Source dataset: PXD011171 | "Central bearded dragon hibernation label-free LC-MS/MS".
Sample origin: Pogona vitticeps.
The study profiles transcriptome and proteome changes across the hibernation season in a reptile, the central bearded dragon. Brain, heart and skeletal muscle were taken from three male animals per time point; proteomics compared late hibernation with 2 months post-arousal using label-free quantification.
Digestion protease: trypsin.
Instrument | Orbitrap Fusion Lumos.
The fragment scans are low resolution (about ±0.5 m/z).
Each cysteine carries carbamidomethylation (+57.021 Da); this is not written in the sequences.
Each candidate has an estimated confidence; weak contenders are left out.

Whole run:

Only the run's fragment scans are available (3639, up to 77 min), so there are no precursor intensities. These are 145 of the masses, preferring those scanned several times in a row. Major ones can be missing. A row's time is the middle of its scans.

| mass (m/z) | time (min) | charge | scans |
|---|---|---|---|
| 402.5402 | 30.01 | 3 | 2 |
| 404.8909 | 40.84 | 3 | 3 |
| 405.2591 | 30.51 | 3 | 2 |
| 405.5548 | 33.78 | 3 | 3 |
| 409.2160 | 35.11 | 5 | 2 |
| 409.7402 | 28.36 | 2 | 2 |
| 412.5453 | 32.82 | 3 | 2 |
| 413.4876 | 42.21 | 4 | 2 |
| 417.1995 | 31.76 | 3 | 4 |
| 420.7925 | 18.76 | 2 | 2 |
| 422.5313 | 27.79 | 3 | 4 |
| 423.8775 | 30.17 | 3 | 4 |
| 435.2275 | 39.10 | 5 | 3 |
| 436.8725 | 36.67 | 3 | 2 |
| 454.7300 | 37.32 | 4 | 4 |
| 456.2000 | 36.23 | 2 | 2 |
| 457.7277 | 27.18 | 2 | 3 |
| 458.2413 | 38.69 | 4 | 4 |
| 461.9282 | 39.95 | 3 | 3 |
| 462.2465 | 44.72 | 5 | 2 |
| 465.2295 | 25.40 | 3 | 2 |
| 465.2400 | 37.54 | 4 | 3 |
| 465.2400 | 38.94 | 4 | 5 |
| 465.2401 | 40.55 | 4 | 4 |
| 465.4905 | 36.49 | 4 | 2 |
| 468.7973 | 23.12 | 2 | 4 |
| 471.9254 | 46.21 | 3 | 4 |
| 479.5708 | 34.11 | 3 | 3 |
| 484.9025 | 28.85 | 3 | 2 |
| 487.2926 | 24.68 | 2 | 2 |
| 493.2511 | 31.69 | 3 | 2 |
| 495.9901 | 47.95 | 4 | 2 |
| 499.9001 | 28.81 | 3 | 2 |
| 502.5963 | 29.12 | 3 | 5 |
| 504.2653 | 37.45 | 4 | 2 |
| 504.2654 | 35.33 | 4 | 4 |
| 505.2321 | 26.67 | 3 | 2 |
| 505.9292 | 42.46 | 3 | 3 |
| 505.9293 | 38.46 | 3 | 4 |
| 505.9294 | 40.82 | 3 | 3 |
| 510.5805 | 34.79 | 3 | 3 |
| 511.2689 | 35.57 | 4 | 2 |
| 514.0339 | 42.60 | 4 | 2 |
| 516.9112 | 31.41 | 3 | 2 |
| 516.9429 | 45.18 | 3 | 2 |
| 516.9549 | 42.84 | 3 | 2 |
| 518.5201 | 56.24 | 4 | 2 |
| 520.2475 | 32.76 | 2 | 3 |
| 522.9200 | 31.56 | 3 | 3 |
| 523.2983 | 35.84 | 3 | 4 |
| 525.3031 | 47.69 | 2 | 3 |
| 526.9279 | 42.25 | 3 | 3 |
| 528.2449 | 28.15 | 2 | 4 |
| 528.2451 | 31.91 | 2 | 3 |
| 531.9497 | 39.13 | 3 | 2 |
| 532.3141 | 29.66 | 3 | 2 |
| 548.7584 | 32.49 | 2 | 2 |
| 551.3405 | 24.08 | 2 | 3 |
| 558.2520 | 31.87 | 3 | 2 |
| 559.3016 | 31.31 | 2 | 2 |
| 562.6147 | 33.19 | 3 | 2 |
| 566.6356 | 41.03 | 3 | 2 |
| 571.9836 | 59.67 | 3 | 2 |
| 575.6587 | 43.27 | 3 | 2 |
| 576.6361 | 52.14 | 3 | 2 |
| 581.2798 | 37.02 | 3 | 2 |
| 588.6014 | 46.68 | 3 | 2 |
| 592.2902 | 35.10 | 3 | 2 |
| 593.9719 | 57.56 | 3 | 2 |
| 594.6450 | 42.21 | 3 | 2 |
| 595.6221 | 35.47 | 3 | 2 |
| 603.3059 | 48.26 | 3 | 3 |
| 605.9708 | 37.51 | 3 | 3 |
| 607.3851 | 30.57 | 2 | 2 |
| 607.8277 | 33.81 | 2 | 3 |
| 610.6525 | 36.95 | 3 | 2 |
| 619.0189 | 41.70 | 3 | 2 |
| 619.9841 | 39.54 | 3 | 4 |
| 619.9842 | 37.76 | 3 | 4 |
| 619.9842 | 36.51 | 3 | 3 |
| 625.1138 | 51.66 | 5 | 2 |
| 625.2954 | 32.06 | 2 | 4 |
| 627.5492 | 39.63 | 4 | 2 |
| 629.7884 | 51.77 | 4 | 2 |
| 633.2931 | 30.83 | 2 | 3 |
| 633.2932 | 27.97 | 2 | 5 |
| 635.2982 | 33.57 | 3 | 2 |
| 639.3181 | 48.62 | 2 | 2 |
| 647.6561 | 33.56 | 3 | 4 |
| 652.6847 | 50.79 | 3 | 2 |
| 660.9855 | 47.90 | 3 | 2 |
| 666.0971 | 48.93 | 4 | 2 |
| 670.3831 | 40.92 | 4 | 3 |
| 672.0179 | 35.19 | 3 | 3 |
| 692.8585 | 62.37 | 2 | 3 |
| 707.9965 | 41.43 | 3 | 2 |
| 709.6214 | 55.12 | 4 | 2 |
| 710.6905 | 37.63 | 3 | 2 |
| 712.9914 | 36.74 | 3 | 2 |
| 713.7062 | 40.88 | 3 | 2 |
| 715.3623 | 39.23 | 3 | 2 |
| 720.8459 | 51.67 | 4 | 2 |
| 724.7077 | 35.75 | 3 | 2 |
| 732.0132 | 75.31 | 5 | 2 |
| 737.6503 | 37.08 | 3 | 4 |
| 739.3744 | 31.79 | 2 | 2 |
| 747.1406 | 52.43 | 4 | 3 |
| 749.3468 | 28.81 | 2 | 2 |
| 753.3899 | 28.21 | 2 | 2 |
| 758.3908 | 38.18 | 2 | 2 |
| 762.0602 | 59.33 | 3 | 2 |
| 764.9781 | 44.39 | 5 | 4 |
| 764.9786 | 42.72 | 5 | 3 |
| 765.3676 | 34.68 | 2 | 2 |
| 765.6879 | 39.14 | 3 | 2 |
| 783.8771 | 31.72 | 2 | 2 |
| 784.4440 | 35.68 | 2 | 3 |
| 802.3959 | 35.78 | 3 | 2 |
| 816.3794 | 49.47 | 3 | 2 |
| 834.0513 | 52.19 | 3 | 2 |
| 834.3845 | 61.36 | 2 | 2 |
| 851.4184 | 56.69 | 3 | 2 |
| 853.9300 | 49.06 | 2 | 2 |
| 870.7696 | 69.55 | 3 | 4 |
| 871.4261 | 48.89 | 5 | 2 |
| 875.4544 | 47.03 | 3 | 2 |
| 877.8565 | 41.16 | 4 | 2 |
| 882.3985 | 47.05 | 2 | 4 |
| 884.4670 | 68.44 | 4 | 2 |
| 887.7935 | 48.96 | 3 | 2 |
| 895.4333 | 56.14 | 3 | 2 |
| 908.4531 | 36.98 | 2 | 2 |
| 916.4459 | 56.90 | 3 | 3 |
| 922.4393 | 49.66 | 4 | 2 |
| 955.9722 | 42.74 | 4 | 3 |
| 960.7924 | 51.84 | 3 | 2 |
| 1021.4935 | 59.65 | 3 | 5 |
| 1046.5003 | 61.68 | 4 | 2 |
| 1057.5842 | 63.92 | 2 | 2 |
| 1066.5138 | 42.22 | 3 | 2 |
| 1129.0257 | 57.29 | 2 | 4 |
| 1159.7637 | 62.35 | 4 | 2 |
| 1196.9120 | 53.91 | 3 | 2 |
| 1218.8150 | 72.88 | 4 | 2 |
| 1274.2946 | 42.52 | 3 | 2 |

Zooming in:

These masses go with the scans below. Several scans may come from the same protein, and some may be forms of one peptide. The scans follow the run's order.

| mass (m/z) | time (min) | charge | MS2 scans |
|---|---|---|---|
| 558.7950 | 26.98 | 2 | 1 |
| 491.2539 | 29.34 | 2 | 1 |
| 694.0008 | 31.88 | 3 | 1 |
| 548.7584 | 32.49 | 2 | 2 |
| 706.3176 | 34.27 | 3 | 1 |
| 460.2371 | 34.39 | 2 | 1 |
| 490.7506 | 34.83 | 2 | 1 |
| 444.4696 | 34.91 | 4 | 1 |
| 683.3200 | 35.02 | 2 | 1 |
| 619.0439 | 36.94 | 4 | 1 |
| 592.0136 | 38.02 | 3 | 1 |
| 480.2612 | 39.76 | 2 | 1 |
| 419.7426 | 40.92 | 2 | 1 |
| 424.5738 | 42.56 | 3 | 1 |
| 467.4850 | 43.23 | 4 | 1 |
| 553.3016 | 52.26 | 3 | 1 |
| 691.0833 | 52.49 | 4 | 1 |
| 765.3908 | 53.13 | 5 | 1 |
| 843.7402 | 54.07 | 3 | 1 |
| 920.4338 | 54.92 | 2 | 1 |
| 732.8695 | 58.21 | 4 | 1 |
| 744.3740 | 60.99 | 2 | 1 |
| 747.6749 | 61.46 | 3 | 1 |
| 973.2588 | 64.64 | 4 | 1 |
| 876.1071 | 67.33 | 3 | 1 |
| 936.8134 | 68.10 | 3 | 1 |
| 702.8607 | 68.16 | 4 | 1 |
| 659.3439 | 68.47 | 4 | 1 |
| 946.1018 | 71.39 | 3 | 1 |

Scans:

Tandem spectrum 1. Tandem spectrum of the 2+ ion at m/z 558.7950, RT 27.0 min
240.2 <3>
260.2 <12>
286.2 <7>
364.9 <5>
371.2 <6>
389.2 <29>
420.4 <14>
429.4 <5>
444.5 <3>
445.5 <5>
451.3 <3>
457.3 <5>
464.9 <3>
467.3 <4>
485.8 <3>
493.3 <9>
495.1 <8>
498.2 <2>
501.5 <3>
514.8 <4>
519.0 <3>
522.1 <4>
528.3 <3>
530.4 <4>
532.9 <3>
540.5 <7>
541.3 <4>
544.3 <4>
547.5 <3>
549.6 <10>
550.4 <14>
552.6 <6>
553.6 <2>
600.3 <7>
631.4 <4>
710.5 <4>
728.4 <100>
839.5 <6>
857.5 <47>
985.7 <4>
What each peak is:
- b2, 260.2
- y2-NH3, 286.2
- y7^2, 364.9
- b3-H2O, 371.2
- b3, 389.2
- y8-H2O^2, 420.4
- y8^2, 429.4
- y4, 457.3
- y9^2, 493.3
- y5, 544.3
- precursor-H2O^2, 549.6
- y6, 631.4
- y7-H2O, 710.5
- y7, 728.4
- y8-H2O, 839.5
- y8, 857.5
- y9, 985.7
Proposed peptide: MKEPSSPGRK (high)
Source protein: MICOS complex subunit MIC19 isoform X1 (CHCHD3, A0A6J0UCK6)

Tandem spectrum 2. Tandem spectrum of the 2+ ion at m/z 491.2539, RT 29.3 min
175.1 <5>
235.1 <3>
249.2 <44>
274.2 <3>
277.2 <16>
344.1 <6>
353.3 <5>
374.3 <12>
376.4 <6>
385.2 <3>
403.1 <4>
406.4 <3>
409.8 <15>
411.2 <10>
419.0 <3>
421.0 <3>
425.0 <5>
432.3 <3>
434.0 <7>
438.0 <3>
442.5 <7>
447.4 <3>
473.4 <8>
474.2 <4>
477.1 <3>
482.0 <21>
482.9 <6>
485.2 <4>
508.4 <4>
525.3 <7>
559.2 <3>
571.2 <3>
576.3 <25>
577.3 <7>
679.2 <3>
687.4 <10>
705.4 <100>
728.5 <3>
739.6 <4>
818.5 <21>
What each peak is:
- y1, 175.1
- a2, 249.2
- b2, 277.2
- y7^2, 353.3
- b3, 374.3
- y8^2, 409.8
- precursor-H2O^2, 482.0
- y7-H2O, 687.4
- y7, 705.4
- y8, 818.5
Proposed peptide: YLPSSATSR (fairly high)
Source protein: Glial fibrillary acidic protein (GFAP, A0A6J0U1G0)

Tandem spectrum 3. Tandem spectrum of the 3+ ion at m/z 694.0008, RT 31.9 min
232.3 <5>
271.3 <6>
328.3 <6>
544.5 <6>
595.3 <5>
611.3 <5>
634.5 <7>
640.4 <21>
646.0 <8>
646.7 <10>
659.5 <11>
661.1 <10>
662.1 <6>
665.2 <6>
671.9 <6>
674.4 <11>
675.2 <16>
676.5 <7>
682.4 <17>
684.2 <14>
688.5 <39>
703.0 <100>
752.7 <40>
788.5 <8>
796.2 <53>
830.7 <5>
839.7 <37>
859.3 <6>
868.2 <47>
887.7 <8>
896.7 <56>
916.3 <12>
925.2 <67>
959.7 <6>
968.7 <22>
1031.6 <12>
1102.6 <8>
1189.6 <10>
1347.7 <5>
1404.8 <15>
What each peak is:
- b3, 232.3
- b4-H2O, 271.3
- y4, 544.5
- y10^2, 595.3
- y20-H2O^3 or y20-NH3^3, 640.4
- y5, 659.5
- y12^2, 674.4
- b9, 676.5
- y13^2, 703.0
- y14^2, 752.7
- y6, 788.5
- y15^2, 796.2
- y16^2, 839.7
- y17^2, 868.2
- y18-H2O^2, 887.7
- y18^2, 896.7
- y19-H2O^2, 916.3
- y19^2, 925.2
- y20-H2O^2, 959.7
- y20^2, 968.7
- y8, 1031.6
- y9, 1102.6
- y10, 1189.6
- y12, 1347.7
- y13, 1404.8
Proposed peptide: SGSGGGSSVGGTSANEEDLKKR (high)
Source protein: MICOS complex subunit MIC19 isoform X1 (CHCHD3, A0A6J0UCK6)

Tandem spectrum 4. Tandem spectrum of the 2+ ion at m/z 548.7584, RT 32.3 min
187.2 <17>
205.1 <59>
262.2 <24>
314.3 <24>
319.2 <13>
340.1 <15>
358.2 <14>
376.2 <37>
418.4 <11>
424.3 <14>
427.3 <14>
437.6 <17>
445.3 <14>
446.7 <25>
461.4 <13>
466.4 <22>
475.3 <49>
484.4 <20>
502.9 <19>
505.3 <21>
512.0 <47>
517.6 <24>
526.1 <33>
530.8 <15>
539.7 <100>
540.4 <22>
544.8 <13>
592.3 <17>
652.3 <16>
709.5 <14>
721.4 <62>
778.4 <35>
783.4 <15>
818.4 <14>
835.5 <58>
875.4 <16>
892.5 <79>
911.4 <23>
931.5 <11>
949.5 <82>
What each peak is:
- y2, 262.2
- b3-H2O, 314.3
- y3, 319.2
- y4-H2O, 358.2
- y4, 376.2
- b4-H2O, 461.4
- y5, 505.3
- precursor-H2O^2, 539.7
- b5, 592.3
- b6, 721.4
- b7, 778.4
- b8, 835.5
Proposed peptide: (+42.01)-MASFIEGGSR (medium) / (+42.01)-MASIFEGGSR (very low)
These differ by one swap of neighbours.
Source protein: Vesicle-associated membrane protein 8 isoform X1 (VAMP8, A0ABM5EPW1), if the peptide is right

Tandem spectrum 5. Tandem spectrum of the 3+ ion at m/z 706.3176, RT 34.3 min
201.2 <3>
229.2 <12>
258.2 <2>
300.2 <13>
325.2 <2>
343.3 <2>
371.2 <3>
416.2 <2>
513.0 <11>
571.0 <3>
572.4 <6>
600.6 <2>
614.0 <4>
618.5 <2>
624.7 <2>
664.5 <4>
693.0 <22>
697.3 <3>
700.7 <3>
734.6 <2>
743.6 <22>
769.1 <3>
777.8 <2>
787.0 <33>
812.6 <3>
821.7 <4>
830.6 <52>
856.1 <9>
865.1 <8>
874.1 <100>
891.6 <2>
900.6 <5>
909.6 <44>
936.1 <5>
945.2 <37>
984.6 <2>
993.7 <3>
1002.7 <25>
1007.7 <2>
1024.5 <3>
What each peak is:
- a2, 201.2
- b2, 229.2
- b3, 300.2
- a4, 343.3
- b4, 371.2
- y4, 416.2
- y9^2, 513.0
- y5, 572.4
- y11^2, 614.0
- y12^2, 664.5
- y13^2, 693.0
- y14^2, 743.6
- y15-H2O^2, 777.8
- y15^2, 787.0
- y16^2, 830.6
- y17-H2O^2, 865.1
- y17^2, 874.1
- y18^2, 909.6
- y19^2, 945.2
- y20^2, 1002.7
- y9, 1024.5
Proposed peptide: LDAASSSTGTSDSYSDRPSGR (high)
Source protein: Protein phosphatase 1 regulatory subunit (PPP1R12B, A0A6J0SPH2)

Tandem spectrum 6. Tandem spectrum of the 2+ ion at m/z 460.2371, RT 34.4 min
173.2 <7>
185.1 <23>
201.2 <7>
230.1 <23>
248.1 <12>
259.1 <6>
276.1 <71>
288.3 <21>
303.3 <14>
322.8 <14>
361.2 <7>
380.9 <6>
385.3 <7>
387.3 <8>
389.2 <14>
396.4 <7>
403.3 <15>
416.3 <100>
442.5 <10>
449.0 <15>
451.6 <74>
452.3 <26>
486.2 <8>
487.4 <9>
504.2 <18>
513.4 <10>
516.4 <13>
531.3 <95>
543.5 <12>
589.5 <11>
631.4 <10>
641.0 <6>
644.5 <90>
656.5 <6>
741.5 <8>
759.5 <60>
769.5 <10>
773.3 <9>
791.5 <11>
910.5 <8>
What each peak is:
- a2, 248.1
- b2-NH3, 259.1
- b2, 276.1
- y2, 303.3
- y5^2, 322.8
- a3, 361.2
- b6^2, 387.3
- b3, 389.2
- y3, 416.3
- precursor-H2O^2, 451.6
- b4-H2O, 486.2
- b4, 504.2
- y4-H2O, 513.4
- y4, 531.3
- y5, 644.5
- y6-H2O, 741.5
- y6, 759.5
- b6, 773.3
Proposed peptide: CDIDIRK (fairly high)
Source protein: Actin, alpha skeletal muscle (ACTA1, A0A6J0T852)

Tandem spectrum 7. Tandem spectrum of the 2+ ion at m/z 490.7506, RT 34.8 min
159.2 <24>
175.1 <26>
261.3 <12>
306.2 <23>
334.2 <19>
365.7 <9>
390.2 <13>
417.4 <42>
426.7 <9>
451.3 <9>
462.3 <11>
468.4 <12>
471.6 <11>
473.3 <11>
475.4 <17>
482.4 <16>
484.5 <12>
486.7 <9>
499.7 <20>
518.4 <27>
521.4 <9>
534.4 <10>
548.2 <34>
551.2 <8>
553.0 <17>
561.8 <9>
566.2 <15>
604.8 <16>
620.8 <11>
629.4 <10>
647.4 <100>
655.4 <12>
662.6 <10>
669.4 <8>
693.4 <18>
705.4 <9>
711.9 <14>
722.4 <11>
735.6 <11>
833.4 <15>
What each peak is:
- immonium W, 159.2
- y1, 175.1
- a2, 306.2
- b2, 334.2
- y3, 390.2
- y6^2, 417.4
- y4, 518.4
- y5, 647.4
- b5, 705.4
- y6, 833.4
Proposed peptide: FWEKNTR (high)
Source protein: Succinate dehydrogenase cytochrome b560 subunit, mitochondrial (SDHC, A0A6J0TX06)

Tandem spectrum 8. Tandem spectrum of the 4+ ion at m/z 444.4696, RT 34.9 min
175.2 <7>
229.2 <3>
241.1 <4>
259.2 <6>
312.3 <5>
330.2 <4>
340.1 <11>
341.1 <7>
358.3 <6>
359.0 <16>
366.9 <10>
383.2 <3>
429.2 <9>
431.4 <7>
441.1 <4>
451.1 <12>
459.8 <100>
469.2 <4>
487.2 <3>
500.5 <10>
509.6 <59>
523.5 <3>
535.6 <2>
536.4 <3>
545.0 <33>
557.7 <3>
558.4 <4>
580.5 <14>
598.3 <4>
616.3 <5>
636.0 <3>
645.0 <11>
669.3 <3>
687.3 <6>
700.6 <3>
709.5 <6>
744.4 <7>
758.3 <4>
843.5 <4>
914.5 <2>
What each peak is:
- y1, 175.2
- b2-H2O, 241.1
- b2, 259.2
- a3, 330.2
- b3-H2O or y9^3, 340.1
- b3, 358.3
- y6^2, 366.9
- b8^2, 429.2
- y7^2, 431.4
- y8-H2O^2 or y8-NH3^2, 451.1
- y8^2, 459.8
- b4-H2O, 469.2
- b4, 487.2
- y9-H2O^2 or y14-H2O^3, 500.5
- y9^2, 509.6
- y10^2, 545.0
- y11^2, 580.5
- b5-H2O, 598.3
- b5, 616.3
- y12^2, 645.0
- b6-H2O, 669.3
- b6, 687.3
- y13^2, 709.5
- b7, 758.3
- y7-H2O, 843.5
- b9, 914.5
Proposed peptide: EEVEEAAVGESAKRDR (high)
Source protein: Sarcalumenin isoform X1 (SRL, A0ABM5F115)

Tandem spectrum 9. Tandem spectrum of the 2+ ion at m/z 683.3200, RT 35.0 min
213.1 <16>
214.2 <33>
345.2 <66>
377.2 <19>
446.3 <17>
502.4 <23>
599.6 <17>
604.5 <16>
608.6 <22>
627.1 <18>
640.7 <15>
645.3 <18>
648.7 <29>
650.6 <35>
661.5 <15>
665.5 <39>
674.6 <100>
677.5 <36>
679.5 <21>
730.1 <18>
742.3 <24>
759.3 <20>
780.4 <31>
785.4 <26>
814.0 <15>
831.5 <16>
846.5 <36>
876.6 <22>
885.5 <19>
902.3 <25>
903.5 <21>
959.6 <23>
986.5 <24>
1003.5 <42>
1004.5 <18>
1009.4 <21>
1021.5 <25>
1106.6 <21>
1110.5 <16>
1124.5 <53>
What each peak is:
- a2, 214.2
- y3, 345.2
- y4, 446.3
- b4-H2O or b9-H2O^2, 502.4
- y6, 645.3
- precursor-H2O^2, 674.6
- y7-NH3, 742.3
- y7, 759.3
- b7-H2O, 831.5
- y8, 846.5
- b8-NH3, 903.5
- b9-H2O, 1003.5
- y9, 1009.4
- b9, 1021.5
- y10-H2O, 1106.6
- y10, 1124.5
Proposed peptide: QIDYSNKATPDN (high)
Source protein: NADH dehydrogenase [ubiquinone] 1 beta subcomplex subunit 5, mitochondrial (NDUFB5, A0A6J0U265)

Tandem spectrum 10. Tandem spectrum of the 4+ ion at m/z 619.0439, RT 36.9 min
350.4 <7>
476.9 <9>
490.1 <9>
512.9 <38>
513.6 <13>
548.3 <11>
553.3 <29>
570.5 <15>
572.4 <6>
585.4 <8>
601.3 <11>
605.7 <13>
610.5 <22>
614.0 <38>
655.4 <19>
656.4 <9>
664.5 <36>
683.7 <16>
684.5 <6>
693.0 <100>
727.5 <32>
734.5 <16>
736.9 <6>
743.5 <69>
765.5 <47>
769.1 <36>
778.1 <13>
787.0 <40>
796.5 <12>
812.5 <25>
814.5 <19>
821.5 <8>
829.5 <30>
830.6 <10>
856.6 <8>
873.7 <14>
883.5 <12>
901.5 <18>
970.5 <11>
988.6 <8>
Relative to scan 5, this peptide measures about 356.22 Da heavier. Recurring here: that scan's y5, y9^2, y11^2, y12^2, y13^2, y14^2 and y15^2. Moved by the same mass: scan 5's b2 to 585.4 (b5 here), b4 to 727.5 (b7 here).
What each peak is:
- y9^2, 512.9
- y10^2, 570.5
- y5, 572.4
- b5, 585.4
- y11^2, 614.0
- y12-H2O^2, 655.4
- y12^2, 664.5
- y13^2, 693.0
- b7, 727.5
- y14-H2O^2, 734.5
- y14^2, 743.5
- b16^2, 769.1
- y15-H2O^2, 778.1
- y15^2, 787.0
- b8-H2O, 796.5
- b8, 814.5
- y16-H2O^2, 821.5
- b9-H2O, 883.5
- b9, 901.5
- b10-H2O, 970.5
- b10, 988.6
Proposed peptide: LSRLDAASSSTGTSDSYSDRPSGR (high)
Source protein: Protein phosphatase 1 regulatory subunit (PPP1R12B, A0A6J0SPH2)

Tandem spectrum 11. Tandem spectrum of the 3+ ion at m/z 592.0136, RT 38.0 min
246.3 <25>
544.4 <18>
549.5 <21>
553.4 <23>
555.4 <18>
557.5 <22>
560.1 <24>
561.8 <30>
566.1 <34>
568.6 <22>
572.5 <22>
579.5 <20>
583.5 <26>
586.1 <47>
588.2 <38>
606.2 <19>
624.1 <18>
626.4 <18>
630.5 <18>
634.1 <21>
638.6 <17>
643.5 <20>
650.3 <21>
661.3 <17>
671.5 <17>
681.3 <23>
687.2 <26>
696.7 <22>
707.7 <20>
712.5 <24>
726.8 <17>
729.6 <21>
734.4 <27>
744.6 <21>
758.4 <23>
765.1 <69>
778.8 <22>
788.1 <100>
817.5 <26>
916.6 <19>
What each peak is: none made
Proposed peptide: no reliable match

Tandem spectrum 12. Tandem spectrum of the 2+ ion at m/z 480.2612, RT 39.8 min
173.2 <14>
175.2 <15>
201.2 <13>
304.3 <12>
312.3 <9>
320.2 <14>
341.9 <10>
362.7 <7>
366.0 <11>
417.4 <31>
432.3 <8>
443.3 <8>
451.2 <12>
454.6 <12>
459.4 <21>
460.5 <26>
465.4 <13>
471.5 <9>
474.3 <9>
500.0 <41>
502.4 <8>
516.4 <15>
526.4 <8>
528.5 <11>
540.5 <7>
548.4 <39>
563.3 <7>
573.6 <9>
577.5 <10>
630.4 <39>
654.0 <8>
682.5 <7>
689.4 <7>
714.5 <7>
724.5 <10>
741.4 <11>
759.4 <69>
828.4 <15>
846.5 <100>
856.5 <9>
What each peak is:
- a2, 173.2
- y1, 175.2
- b2, 201.2
- y2, 304.3
- b3-H2O, 312.3
- y3, 417.4
- precursor-H2O^2, 471.5
- y4, 516.4
- b5-NH3, 526.4
- y5, 630.4
- y6-H2O, 741.4
- y6, 759.4
- y7-H2O, 828.4
- y7, 846.5
Proposed peptide: LSENVIER (high)
Source protein: MICOS complex subunit MIC19 isoform X1 (CHCHD3, A0A6J0UCK6)

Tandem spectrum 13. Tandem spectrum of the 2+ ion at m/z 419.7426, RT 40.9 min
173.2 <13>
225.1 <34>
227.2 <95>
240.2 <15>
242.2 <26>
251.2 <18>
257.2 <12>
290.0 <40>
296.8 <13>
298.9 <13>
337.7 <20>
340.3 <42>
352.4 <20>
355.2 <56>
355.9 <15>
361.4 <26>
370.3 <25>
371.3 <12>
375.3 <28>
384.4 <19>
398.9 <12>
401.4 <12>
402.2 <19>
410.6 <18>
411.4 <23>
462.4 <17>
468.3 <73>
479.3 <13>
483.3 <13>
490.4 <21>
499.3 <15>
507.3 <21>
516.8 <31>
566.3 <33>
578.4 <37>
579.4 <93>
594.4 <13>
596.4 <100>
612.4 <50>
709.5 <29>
What each peak is:
- b2, 227.2
- b3, 340.3
- y7^2, 355.2
- y4, 402.2
- precursor-H2O^2, 410.6
- y5, 499.3
- y6, 612.4
- y7, 709.5
Proposed peptide: EPLPGLGR (fairly high)
Source protein: Leukocyte receptor cluster member 8 isoform X1 (LENG8, A0ABM5EI50)

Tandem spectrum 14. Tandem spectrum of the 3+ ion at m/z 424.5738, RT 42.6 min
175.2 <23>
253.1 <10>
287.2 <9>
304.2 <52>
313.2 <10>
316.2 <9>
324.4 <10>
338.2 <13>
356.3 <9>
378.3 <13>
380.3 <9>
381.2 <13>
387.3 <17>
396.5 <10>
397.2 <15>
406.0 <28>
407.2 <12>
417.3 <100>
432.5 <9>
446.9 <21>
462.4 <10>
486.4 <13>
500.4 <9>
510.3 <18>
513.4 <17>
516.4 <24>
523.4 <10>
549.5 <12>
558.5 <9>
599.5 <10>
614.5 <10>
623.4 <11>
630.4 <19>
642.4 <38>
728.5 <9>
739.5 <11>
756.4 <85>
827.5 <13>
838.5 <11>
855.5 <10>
Against scan 12, the neutral mass is about 312.19 Da heavier. Shared peaks include that scan's y1, y2, y3, y4 and y5. Shifted by that mass: scan 12's b2 to 513.4 (b5 here).
What each peak is:
- y1, 175.2
- y2-NH3, 287.2
- y2, 304.2
- b3, 313.2
- y6^2, 380.3
- y3, 417.3
- b5, 513.4
- y4, 516.4
- b10^2 or y9-H2O^2, 549.5
- y9^2, 558.5
- y5, 630.4
- b6, 642.4
- b7, 756.4
- b8, 855.5
Proposed peptide: GVRLSENVIER (high)
Source protein: MICOS complex subunit MIC19 isoform X1 (CHCHD3, A0A6J0UCK6)

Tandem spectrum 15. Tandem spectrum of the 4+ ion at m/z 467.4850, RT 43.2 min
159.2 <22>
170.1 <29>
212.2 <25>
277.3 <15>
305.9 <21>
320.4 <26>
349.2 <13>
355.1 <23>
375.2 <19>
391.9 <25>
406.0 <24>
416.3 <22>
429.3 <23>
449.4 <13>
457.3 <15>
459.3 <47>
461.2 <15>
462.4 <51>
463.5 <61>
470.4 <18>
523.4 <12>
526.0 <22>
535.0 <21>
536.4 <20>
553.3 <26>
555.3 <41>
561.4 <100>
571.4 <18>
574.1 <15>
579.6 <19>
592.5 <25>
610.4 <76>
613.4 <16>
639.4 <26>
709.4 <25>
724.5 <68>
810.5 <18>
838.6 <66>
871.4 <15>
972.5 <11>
What each peak is:
- immonium W, 159.2
- y4^2 or b4-H2O^2, 277.3
- y5^2, 305.9
- y7^2, 406.0
- y3, 416.3
- a3, 429.3
- b3, 457.3
- y8^2, 470.4
- y9-H2O^2, 526.0
- y9^2, 535.0
- y4-NH3, 536.4
- y4, 553.3
- y14^3, 561.4
- b4, 571.4
- y10^2, 592.5
- y5, 610.4
- y6, 709.4
- y7, 810.5
Proposed peptide: WNRNLDEETVGHQLR (high)
Source protein: Protein phosphatase 1 regulatory subunit (PPP1R12B, A0A6J0SPH2)

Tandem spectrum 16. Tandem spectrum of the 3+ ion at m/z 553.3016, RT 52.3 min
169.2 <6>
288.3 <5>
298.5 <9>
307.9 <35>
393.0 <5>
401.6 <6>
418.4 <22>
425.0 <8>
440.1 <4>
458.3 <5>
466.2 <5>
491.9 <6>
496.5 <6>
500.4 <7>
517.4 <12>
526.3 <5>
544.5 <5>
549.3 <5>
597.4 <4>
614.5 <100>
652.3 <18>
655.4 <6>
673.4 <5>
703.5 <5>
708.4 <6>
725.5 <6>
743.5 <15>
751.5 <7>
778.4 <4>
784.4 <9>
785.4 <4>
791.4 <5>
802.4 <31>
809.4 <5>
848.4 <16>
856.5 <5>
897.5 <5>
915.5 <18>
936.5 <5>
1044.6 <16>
What each peak is:
- y6^2, 307.9
- y4, 418.4
- b8^2, 458.3
- y5-NH3, 500.4
- y5, 517.4
- y6-NH3, 597.4
- y6, 614.5
- b6-H2O, 655.4
- b6, 673.4
- y7-H2O, 725.5
- y7, 743.5
- b7-H2O, 784.4
- b7-H2O 13C, 785.4
- b7, 802.4
- y8, 856.5
- b8-H2O, 897.5
- b8, 915.5
- b9, 1044.6
Proposed peptide: WKGSLTELEPVTAAR (fairly high)
Source protein: Protein phosphatase 1 regulatory subunit (PPP1R12B, A0A6J0SPH2)

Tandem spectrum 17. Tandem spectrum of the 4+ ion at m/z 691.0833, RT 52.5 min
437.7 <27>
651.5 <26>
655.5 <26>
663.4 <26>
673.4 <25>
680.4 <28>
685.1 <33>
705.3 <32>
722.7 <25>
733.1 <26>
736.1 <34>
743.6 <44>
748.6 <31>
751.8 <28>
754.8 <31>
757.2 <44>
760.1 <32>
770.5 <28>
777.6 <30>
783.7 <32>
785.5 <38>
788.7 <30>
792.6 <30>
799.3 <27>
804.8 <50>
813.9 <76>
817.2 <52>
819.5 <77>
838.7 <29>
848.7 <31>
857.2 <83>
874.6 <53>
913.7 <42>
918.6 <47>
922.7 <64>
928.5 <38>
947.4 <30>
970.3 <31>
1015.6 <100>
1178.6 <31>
What each peak is:
- y11^2, 655.5
- y6, 748.6
- b15^2, 792.6
- y15^2, 813.9
- b7, 819.5
- y16^2, 857.2
- y8 or b8, 918.6
- y17^2 or b17^2, 922.7
- y9, 1015.6
- y10, 1178.6
Proposed peptide: KDLYANNVMSGGTTMYPGIADRMQK (fairly high)
Source protein: Actin, alpha skeletal muscle (ACTA1, A0A6J0T852)

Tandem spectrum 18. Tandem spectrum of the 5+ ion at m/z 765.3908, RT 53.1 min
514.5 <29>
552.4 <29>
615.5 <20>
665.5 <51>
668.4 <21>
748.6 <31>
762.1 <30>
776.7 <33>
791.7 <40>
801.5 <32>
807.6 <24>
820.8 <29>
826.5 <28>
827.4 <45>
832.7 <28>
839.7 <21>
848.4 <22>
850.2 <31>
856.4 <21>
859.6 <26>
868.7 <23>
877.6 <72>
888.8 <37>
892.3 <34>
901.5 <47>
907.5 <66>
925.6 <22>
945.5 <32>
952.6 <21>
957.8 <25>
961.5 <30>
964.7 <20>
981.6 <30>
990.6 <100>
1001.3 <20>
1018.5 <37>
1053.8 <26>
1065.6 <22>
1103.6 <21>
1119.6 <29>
What each peak is:
- y4, 514.5
- b5, 552.4
- y5, 615.5
- b6, 665.5
- y12^2, 668.4
- precursor-H2O^5, 762.1
- y7, 801.5
- y22^3, 807.6
- y23^3, 826.5
- b25^3, 868.7
- b8, 877.6
- y25^3, 888.8
- y26^3, 907.5
- y27^3, 945.5
- y8, 961.5
- b9, 990.6
- y9, 1018.5
- b10, 1103.6
- y10, 1119.6
Proposed peptide: AITHELPDLLGSVGQGKKPSVLSCDTTGCGETPKNR (high)
Source protein: Sarcalumenin isoform X1 (SRL, A0ABM5F115)

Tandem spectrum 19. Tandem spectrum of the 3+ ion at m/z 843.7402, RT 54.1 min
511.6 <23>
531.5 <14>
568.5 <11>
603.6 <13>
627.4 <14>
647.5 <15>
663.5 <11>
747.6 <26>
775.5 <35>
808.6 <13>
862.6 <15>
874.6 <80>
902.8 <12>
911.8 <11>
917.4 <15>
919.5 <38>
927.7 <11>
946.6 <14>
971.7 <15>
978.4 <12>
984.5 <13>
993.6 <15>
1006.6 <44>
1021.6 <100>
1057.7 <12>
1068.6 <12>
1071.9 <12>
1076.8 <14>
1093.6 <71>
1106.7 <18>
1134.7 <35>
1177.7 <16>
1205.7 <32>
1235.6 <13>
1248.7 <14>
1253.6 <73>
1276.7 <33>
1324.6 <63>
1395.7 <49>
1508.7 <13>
What each peak is:
- b9^2, 511.6
- y4, 531.5
- b11^2, 603.6
- y11^2, 627.4
- b5, 647.5
- y6, 747.6
- b7, 775.5
- y7, 862.6
- b8, 874.6
- y8, 919.5
- a9, 993.6
- y9, 1006.6
- b9, 1021.6
- y10, 1093.6
- a10, 1106.7
- b10, 1134.7
- b11, 1205.7
- y11-H2O, 1235.6
- y11, 1253.6
- b12, 1276.7
- y12, 1324.6
- y13, 1395.7
- y14, 1508.7
Proposed peptide: VRFEDGAVFLAACSSGDTDEVKR (high)
Source protein: Protein phosphatase 1 regulatory subunit (PPP1R12B, A0A6J0SPH2)

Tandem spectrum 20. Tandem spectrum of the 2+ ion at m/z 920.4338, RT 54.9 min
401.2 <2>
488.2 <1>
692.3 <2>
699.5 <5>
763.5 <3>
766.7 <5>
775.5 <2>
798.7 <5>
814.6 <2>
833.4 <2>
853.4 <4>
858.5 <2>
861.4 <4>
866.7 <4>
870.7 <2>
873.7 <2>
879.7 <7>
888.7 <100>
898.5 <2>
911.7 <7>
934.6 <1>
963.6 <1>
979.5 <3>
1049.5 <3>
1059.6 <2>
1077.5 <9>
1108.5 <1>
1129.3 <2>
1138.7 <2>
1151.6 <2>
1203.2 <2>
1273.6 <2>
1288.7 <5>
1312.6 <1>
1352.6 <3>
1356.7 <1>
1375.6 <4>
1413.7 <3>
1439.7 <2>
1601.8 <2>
What each peak is:
- b3, 401.2
- b4, 488.2
- y6, 763.5
- y13^2, 798.7
- y8, 979.5
- a9, 1049.5
- b9, 1077.5
- y11, 1352.6
- y12, 1439.7
Proposed peptide: (+42.01)-SDRSPFETDM(+15.99)LTLNR (high)
Source protein: Fructose-1,6-bisphosphatase isozyme 2 (LOC110085542, A0A6J0UN65)

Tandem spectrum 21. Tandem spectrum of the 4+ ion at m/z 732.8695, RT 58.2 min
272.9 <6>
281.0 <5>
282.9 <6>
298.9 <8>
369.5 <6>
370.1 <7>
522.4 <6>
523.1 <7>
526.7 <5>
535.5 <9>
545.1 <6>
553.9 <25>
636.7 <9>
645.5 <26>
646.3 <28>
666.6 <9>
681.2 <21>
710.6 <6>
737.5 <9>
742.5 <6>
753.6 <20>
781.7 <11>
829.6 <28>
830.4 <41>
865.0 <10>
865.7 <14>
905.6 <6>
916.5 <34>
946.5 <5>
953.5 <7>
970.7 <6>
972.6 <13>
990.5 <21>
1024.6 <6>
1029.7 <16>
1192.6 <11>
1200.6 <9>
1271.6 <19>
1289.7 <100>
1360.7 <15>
What each peak is:
- y4, 522.4
- b10-H2O^2, 535.5
- b12^2, 636.7
- y11^2, 645.5
- y6, 666.6
- y12^2 or y19^3, 681.2
- y13^2, 737.5
- y7, 753.6
- y15^2, 829.6
- y16^2, 865.0
- y8, 916.5
- b9-H2O, 972.6
- b9, 990.5
- y9, 1029.7
- y10, 1192.6
- b11, 1200.6
- b12, 1271.6
- y11, 1289.7
- y12, 1360.7
Proposed peptide: CSAEDKPTTPIAPSLAPYLYSGSHLPR (fairly high)
Source protein: Protein phosphatase 1 regulatory subunit (PPP1R12B, A0A6J0SPH2)

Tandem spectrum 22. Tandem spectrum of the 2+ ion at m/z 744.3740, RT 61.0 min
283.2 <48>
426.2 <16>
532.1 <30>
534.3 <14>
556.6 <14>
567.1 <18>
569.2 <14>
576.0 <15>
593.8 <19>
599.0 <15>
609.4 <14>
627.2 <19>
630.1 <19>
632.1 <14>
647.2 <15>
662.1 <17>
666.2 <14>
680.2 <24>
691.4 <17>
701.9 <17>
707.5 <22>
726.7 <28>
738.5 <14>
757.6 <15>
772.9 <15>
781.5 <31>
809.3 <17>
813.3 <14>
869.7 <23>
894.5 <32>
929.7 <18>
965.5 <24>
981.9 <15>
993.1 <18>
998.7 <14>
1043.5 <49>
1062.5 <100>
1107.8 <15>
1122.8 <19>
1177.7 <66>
What each peak is:
- a2, 283.2
- b3, 426.2
- y9^2, 532.1
- y4-NH3, 534.3
- y5, 680.2
- b6, 707.5
- y6, 781.5
- y7, 894.5
- y8, 965.5
- y9, 1062.5
- y10, 1177.7
Proposed peptide: YFDPALTEYLQK (high)
Source protein: Fructose-1,6-bisphosphatase isozyme 2 (LOC110085542, A0A6J0UN65)

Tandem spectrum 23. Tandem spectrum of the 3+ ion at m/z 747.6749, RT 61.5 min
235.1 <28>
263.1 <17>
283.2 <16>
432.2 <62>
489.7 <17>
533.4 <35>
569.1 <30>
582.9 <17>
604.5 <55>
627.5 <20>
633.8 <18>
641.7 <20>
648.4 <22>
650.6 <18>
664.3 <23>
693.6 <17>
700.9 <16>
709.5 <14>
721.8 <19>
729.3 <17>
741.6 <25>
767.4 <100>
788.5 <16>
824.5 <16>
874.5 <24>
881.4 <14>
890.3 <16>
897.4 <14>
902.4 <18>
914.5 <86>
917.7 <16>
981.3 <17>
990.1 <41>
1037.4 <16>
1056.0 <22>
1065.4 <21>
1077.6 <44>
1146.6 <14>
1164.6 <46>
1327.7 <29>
What each peak is:
- a2, 235.1
- y4, 432.2
- b9^2, 489.7
- y5, 533.4
- b10^2, 582.9
- y6, 604.5
- b11^2, 664.3
- y12^2 or b6, 709.5
- y7, 767.4
- b7, 824.5
- b8, 881.4
- y8, 914.5
- y17-H2O^2, 981.3
- y17^2, 990.1
- y9, 1077.6
- b10-H2O, 1146.6
- b10, 1164.6
- b11, 1327.7
Proposed peptide: MMFNKGDGPWYFYATPSTK (high)
Source protein: NADH dehydrogenase [ubiquinone] 1 beta subcomplex subunit 5, mitochondrial (NDUFB5, A0A6J0U265)

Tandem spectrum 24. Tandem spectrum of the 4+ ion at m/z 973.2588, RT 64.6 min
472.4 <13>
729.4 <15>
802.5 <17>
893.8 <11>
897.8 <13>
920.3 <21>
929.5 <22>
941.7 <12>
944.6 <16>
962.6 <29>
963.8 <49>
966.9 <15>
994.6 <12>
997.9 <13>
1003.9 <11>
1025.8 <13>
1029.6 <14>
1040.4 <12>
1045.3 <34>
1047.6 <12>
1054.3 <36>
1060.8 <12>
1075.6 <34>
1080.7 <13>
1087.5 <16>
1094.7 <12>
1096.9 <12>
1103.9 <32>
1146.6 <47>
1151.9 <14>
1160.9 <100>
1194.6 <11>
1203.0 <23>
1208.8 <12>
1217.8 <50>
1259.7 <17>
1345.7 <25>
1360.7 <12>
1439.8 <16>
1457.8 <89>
What each peak is:
- y4, 472.4
- y13^2, 729.4
- y7, 802.5
- b16^2, 893.8
- b17^2, 929.5
- y8, 962.6
- b18-H2O^2, 963.8
- b19-H2O^2, 1045.3
- b19^2, 1054.3
- y9, 1075.6
- b10, 1080.7
- b20-H2O^2, 1094.7
- b20^2, 1103.9
- y10, 1146.6
- b21-H2O^2, 1151.9
- b21^2, 1160.9
- y11, 1259.7
- b12, 1345.7
- y12, 1360.7
- y13-H2O, 1439.8
- y13, 1457.8
Proposed peptide: LLVVTDPRADHQPLTEASYVNIPTIALCNTDSPLR (fairly high)
Source protein: Small ribosomal subunit protein uS2 (RPSA, A0A6J0VBM6)

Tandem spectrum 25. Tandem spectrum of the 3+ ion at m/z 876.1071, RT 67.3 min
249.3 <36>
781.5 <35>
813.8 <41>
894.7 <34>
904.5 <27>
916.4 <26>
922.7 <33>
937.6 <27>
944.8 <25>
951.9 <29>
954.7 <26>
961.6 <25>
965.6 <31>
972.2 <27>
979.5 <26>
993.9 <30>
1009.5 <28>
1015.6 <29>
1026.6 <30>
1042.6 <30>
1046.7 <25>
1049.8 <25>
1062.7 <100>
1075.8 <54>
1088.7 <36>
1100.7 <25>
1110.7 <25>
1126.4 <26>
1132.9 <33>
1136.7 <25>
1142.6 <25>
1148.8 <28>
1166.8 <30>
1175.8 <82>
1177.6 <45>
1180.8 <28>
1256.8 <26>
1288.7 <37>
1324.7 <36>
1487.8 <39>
Against scan 22, the neutral mass is about 1138.57 Da heavier. Recurring here: scan 22's y6, y7, y8, y9 and y10.
What each peak is:
- a2, 249.3
- y6, 781.5
- y7, 894.7
- y8, 965.6
- y17-H2O^2, 1009.5
- y9, 1062.7
- y18^2, 1075.8
- y20-H2O^2, 1166.8
- y20^2, 1175.8
- y10, 1177.6
- y11, 1324.7
- y12, 1487.8
Proposed peptide: IYSINEGYAKYFDPALTEYLQK (fairly high)
Source protein: Fructose-1,6-bisphosphatase isozyme 2 (LOC110085542, A0A6J0UN65)

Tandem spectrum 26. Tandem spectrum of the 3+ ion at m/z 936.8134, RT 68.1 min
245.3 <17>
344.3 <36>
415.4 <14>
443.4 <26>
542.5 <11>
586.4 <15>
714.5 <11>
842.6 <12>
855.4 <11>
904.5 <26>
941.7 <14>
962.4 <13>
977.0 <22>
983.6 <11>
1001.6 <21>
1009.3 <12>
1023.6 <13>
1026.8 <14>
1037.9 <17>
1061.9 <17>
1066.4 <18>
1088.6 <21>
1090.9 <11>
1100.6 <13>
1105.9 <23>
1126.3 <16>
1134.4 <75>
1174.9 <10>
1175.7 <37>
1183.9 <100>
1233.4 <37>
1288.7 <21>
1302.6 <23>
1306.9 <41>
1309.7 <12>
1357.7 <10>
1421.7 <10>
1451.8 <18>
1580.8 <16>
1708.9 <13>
What each peak is:
- b3, 344.3
- a4, 415.4
- b4, 443.4
- b5, 542.5
- y5, 586.4
- y6, 714.5
- y7, 842.6
- y14^2, 855.4
- y15^2, 904.5
- y8, 941.7
- y16^2, 962.4
- b10-H2O, 983.6
- b10, 1001.6
- y17^2, 1026.8
- y18^2, 1061.9
- y9, 1088.6
- b11, 1100.6
- y19^2, 1105.9
- y20^2, 1134.4
- y21-H2O^2, 1174.9
- y10, 1175.7
- y21^2, 1183.9
- y22^2, 1233.4
- y11, 1288.7
- y23^2, 1306.9
- b13, 1357.7
- y12, 1451.8
- y13, 1580.8
- y14, 1708.9
Proposed peptide: VPFVVGSAEDVQEYLSFVQKHQKSS (high)
Source protein: Fructose-1,6-bisphosphatase isozyme 2 (LOC110085542, A0A6J0UN65)

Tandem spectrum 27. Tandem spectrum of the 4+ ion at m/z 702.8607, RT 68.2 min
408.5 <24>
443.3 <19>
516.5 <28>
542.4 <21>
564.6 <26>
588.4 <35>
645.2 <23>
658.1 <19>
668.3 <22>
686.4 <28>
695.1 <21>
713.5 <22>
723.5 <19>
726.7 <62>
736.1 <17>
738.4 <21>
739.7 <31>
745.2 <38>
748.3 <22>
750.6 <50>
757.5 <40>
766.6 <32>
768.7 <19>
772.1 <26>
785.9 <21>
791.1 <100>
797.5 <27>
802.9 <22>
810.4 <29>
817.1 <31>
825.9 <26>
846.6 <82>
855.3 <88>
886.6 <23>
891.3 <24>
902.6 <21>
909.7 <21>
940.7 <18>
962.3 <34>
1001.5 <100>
The same neutral mass as scan 26, in a different charge state and at about the same time. Recurring here: that scan's b4, b5, b10, y14^2 and y16^2.
What each peak is:
- b4, 443.3
- b5, 542.4
- y10^2, 588.4
- y11^2, 645.2
- b7-H2O, 668.3
- b7, 686.4
- y12^2, 726.7
- b8, 757.5
- y13^2, 791.1
- y14^2, 855.3
- b9, 886.6
- y16^2, 962.3
- b10, 1001.5
Proposed peptide: VPFVVGSAEDVQEYLSFVQKHQKSS (fairly high)
Source protein: Fructose-1,6-bisphosphatase isozyme 2 (LOC110085542, A0A6J0UN65)

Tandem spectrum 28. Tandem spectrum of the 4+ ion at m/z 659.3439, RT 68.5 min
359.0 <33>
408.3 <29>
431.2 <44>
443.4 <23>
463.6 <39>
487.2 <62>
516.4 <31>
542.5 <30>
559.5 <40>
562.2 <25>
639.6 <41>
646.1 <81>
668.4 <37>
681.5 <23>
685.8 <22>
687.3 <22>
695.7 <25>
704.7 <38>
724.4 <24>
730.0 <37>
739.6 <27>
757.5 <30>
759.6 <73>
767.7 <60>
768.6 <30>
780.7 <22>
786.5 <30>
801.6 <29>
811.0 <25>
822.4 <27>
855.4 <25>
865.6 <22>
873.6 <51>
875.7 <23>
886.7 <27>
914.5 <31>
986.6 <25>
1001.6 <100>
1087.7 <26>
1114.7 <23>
Compared with scan 27, the neutral mass is about 174.07 Da lighter. Shared peaks include scan 27's b4, b5, b8 and b9. Shifted by that mass, divided by the ion's charge: scan 27's y12^2 to 639.6 (y10^2 here).
What each peak is:
- b4, 443.4
- b5, 542.5
- y10^2, 639.6
- y5, 668.4
- b8-H2O, 739.6
- b8, 757.5
- y6 or y12^2, 767.7
- b9, 886.7
- y7, 914.5
- y8 or b10, 1001.6
- y19-H2O^2, 1087.7
- y9, 1114.7
Proposed peptide: VPFVVGSAEDVQEYLSFVQKHQK (fairly high)
Source protein: Fructose-1,6-bisphosphatase isozyme 2 (LOC110085542, A0A6J0UN65)

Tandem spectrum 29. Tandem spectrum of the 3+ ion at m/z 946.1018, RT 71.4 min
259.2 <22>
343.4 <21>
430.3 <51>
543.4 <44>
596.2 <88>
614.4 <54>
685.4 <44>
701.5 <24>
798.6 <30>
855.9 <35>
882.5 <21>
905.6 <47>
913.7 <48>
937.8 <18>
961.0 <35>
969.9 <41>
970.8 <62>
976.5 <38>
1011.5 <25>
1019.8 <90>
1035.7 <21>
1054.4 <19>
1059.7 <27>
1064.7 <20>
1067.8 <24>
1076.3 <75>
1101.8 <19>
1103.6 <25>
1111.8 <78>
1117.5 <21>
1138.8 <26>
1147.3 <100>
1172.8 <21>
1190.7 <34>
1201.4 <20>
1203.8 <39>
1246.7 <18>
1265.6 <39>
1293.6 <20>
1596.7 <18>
What each peak is:
- y3, 343.4
- y7, 701.5
- y17^2, 855.9
- y9, 905.6
- y18^2, 913.7
- y10, 976.5
- b10, 1011.5
- b21-H2O^2, 1059.7
- y12-H2O, 1246.7
- y16, 1596.7
Proposed peptide: ADEEIAALVVDNGSGMCKAGFAGDDAPR (fairly high)
Source protein: a variant or close relative of Actin, alpha skeletal muscle (ACTA1, A0A6J0T852)

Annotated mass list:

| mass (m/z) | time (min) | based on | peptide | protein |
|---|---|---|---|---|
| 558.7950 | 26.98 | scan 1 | MKEPSSPGRK | CHCHD3 |
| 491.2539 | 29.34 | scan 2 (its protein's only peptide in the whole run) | YLPSSATSR | GFAP (rests on one peptide) |
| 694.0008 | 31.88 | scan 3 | SGSGGGSSVGGTSANEEDLKKR | CHCHD3 |
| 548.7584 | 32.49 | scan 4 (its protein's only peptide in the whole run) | (+42.01)-MASFIEGGSR (uncertain) | VAMP8, if the peptide is right (rests on one peptide) |
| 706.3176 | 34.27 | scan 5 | LDAASSSTGTSDSYSDRPSGR | PPP1R12B |
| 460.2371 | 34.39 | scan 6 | CDIDIRK | ACTA1 |
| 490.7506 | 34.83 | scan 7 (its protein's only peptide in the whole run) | FWEKNTR | SDHC (rests on one peptide) |
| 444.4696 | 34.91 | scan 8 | EEVEEAAVGESAKRDR | SRL |
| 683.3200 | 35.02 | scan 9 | QIDYSNKATPDN | NDUFB5 |
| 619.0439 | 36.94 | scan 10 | LSRLDAASSSTGTSDSYSDRPSGR | PPP1R12B |
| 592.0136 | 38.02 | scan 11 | unknown | - |
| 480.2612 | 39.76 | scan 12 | LSENVIER | CHCHD3 |
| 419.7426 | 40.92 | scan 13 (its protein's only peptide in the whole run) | EPLPGLGR | LENG8 (rests on one peptide) |
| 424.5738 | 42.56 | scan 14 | GVRLSENVIER | CHCHD3 |
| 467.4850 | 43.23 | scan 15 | WNRNLDEETVGHQLR | PPP1R12B |
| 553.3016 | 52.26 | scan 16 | WKGSLTELEPVTAAR | PPP1R12B |
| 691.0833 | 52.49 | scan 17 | KDLYANNVMSGGTTMYPGIADRMQK | ACTA1 |
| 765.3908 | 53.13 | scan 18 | AITHELPDLLGSVGQGKKPSVLSCDTTGCGETPKNR | SRL |
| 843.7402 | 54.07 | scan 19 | VRFEDGAVFLAACSSGDTDEVKR | PPP1R12B |
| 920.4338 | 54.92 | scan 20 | (+42.01)-SDRSPFETDM(+15.99)LTLNR | Fructose-1,6-bisphosphatase isozyme 2 (A0A6J0UN65) |
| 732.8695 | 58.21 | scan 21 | CSAEDKPTTPIAPSLAPYLYSGSHLPR | PPP1R12B |
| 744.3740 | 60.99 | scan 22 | YFDPALTEYLQK | Fructose-1,6-bisphosphatase isozyme 2 (A0A6J0UN65) |
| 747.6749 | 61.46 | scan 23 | MMFNKGDGPWYFYATPSTK | NDUFB5 |
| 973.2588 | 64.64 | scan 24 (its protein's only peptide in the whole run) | LLVVTDPRADHQPLTEASYVNIPTIALCNTDSPLR | RPSA (rests on one peptide) |
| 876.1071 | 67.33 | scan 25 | IYSINEGYAKYFDPALTEYLQK | Fructose-1,6-bisphosphatase isozyme 2 (A0A6J0UN65) |
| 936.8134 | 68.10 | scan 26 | VPFVVGSAEDVQEYLSFVQKHQKSS | Fructose-1,6-bisphosphatase isozyme 2 (A0A6J0UN65) |
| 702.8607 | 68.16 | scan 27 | VPFVVGSAEDVQEYLSFVQKHQKSS | Fructose-1,6-bisphosphatase isozyme 2 (A0A6J0UN65) |
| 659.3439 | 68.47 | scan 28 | VPFVVGSAEDVQEYLSFVQKHQK | Fructose-1,6-bisphosphatase isozyme 2 (A0A6J0UN65) |
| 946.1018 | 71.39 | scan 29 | ADEEIAALVVDNGSGMCKAGFAGDDAPR | a variant or close relative of ACTA1 |

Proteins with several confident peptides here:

- Scans 1, 3, 12 and 14: 4 peptides of MICOS complex subunit MIC19 isoform X1 (CHCHD3, A0A6J0UCK6). These scans cover residues 65-85 and 90-111 of its 283 residues.
- Scans 5, 10, 15, 16, 19 and 21: 6 peptides of Protein phosphatase 1 regulatory subunit (PPP1R12B, A0A6J0SPH2). These scans cover residues 26-40, 49-71, 760-801 and 883-906 of its 1048 residues.
- Scans 6, 17 and 29: 3 peptides of Actin, alpha skeletal muscle (ACTA1, A0A6J0T852) or of its close relatives.
- Scans 8 and 18: 2 peptides of Sarcalumenin isoform X1 (SRL, A0ABM5F115). These scans cover residues 515-530 and 942-977 of its 981 residues.
- Scans 9 and 23: 2 peptides of NADH dehydrogenase [ubiquinone] 1 beta subcomplex subunit 5, mitochondrial (NDUFB5, A0A6J0U265). These scans cover residues 159-189 of its 189 residues.
- Scans 20, 22, 25, 26, 27 and 28: 5 peptides of Fructose-1,6-bisphosphatase isozyme 2 (LOC110085542, A0A6J0UN65). These scans cover residues 2-16, 210-231 and 316-340 of its 340 residues.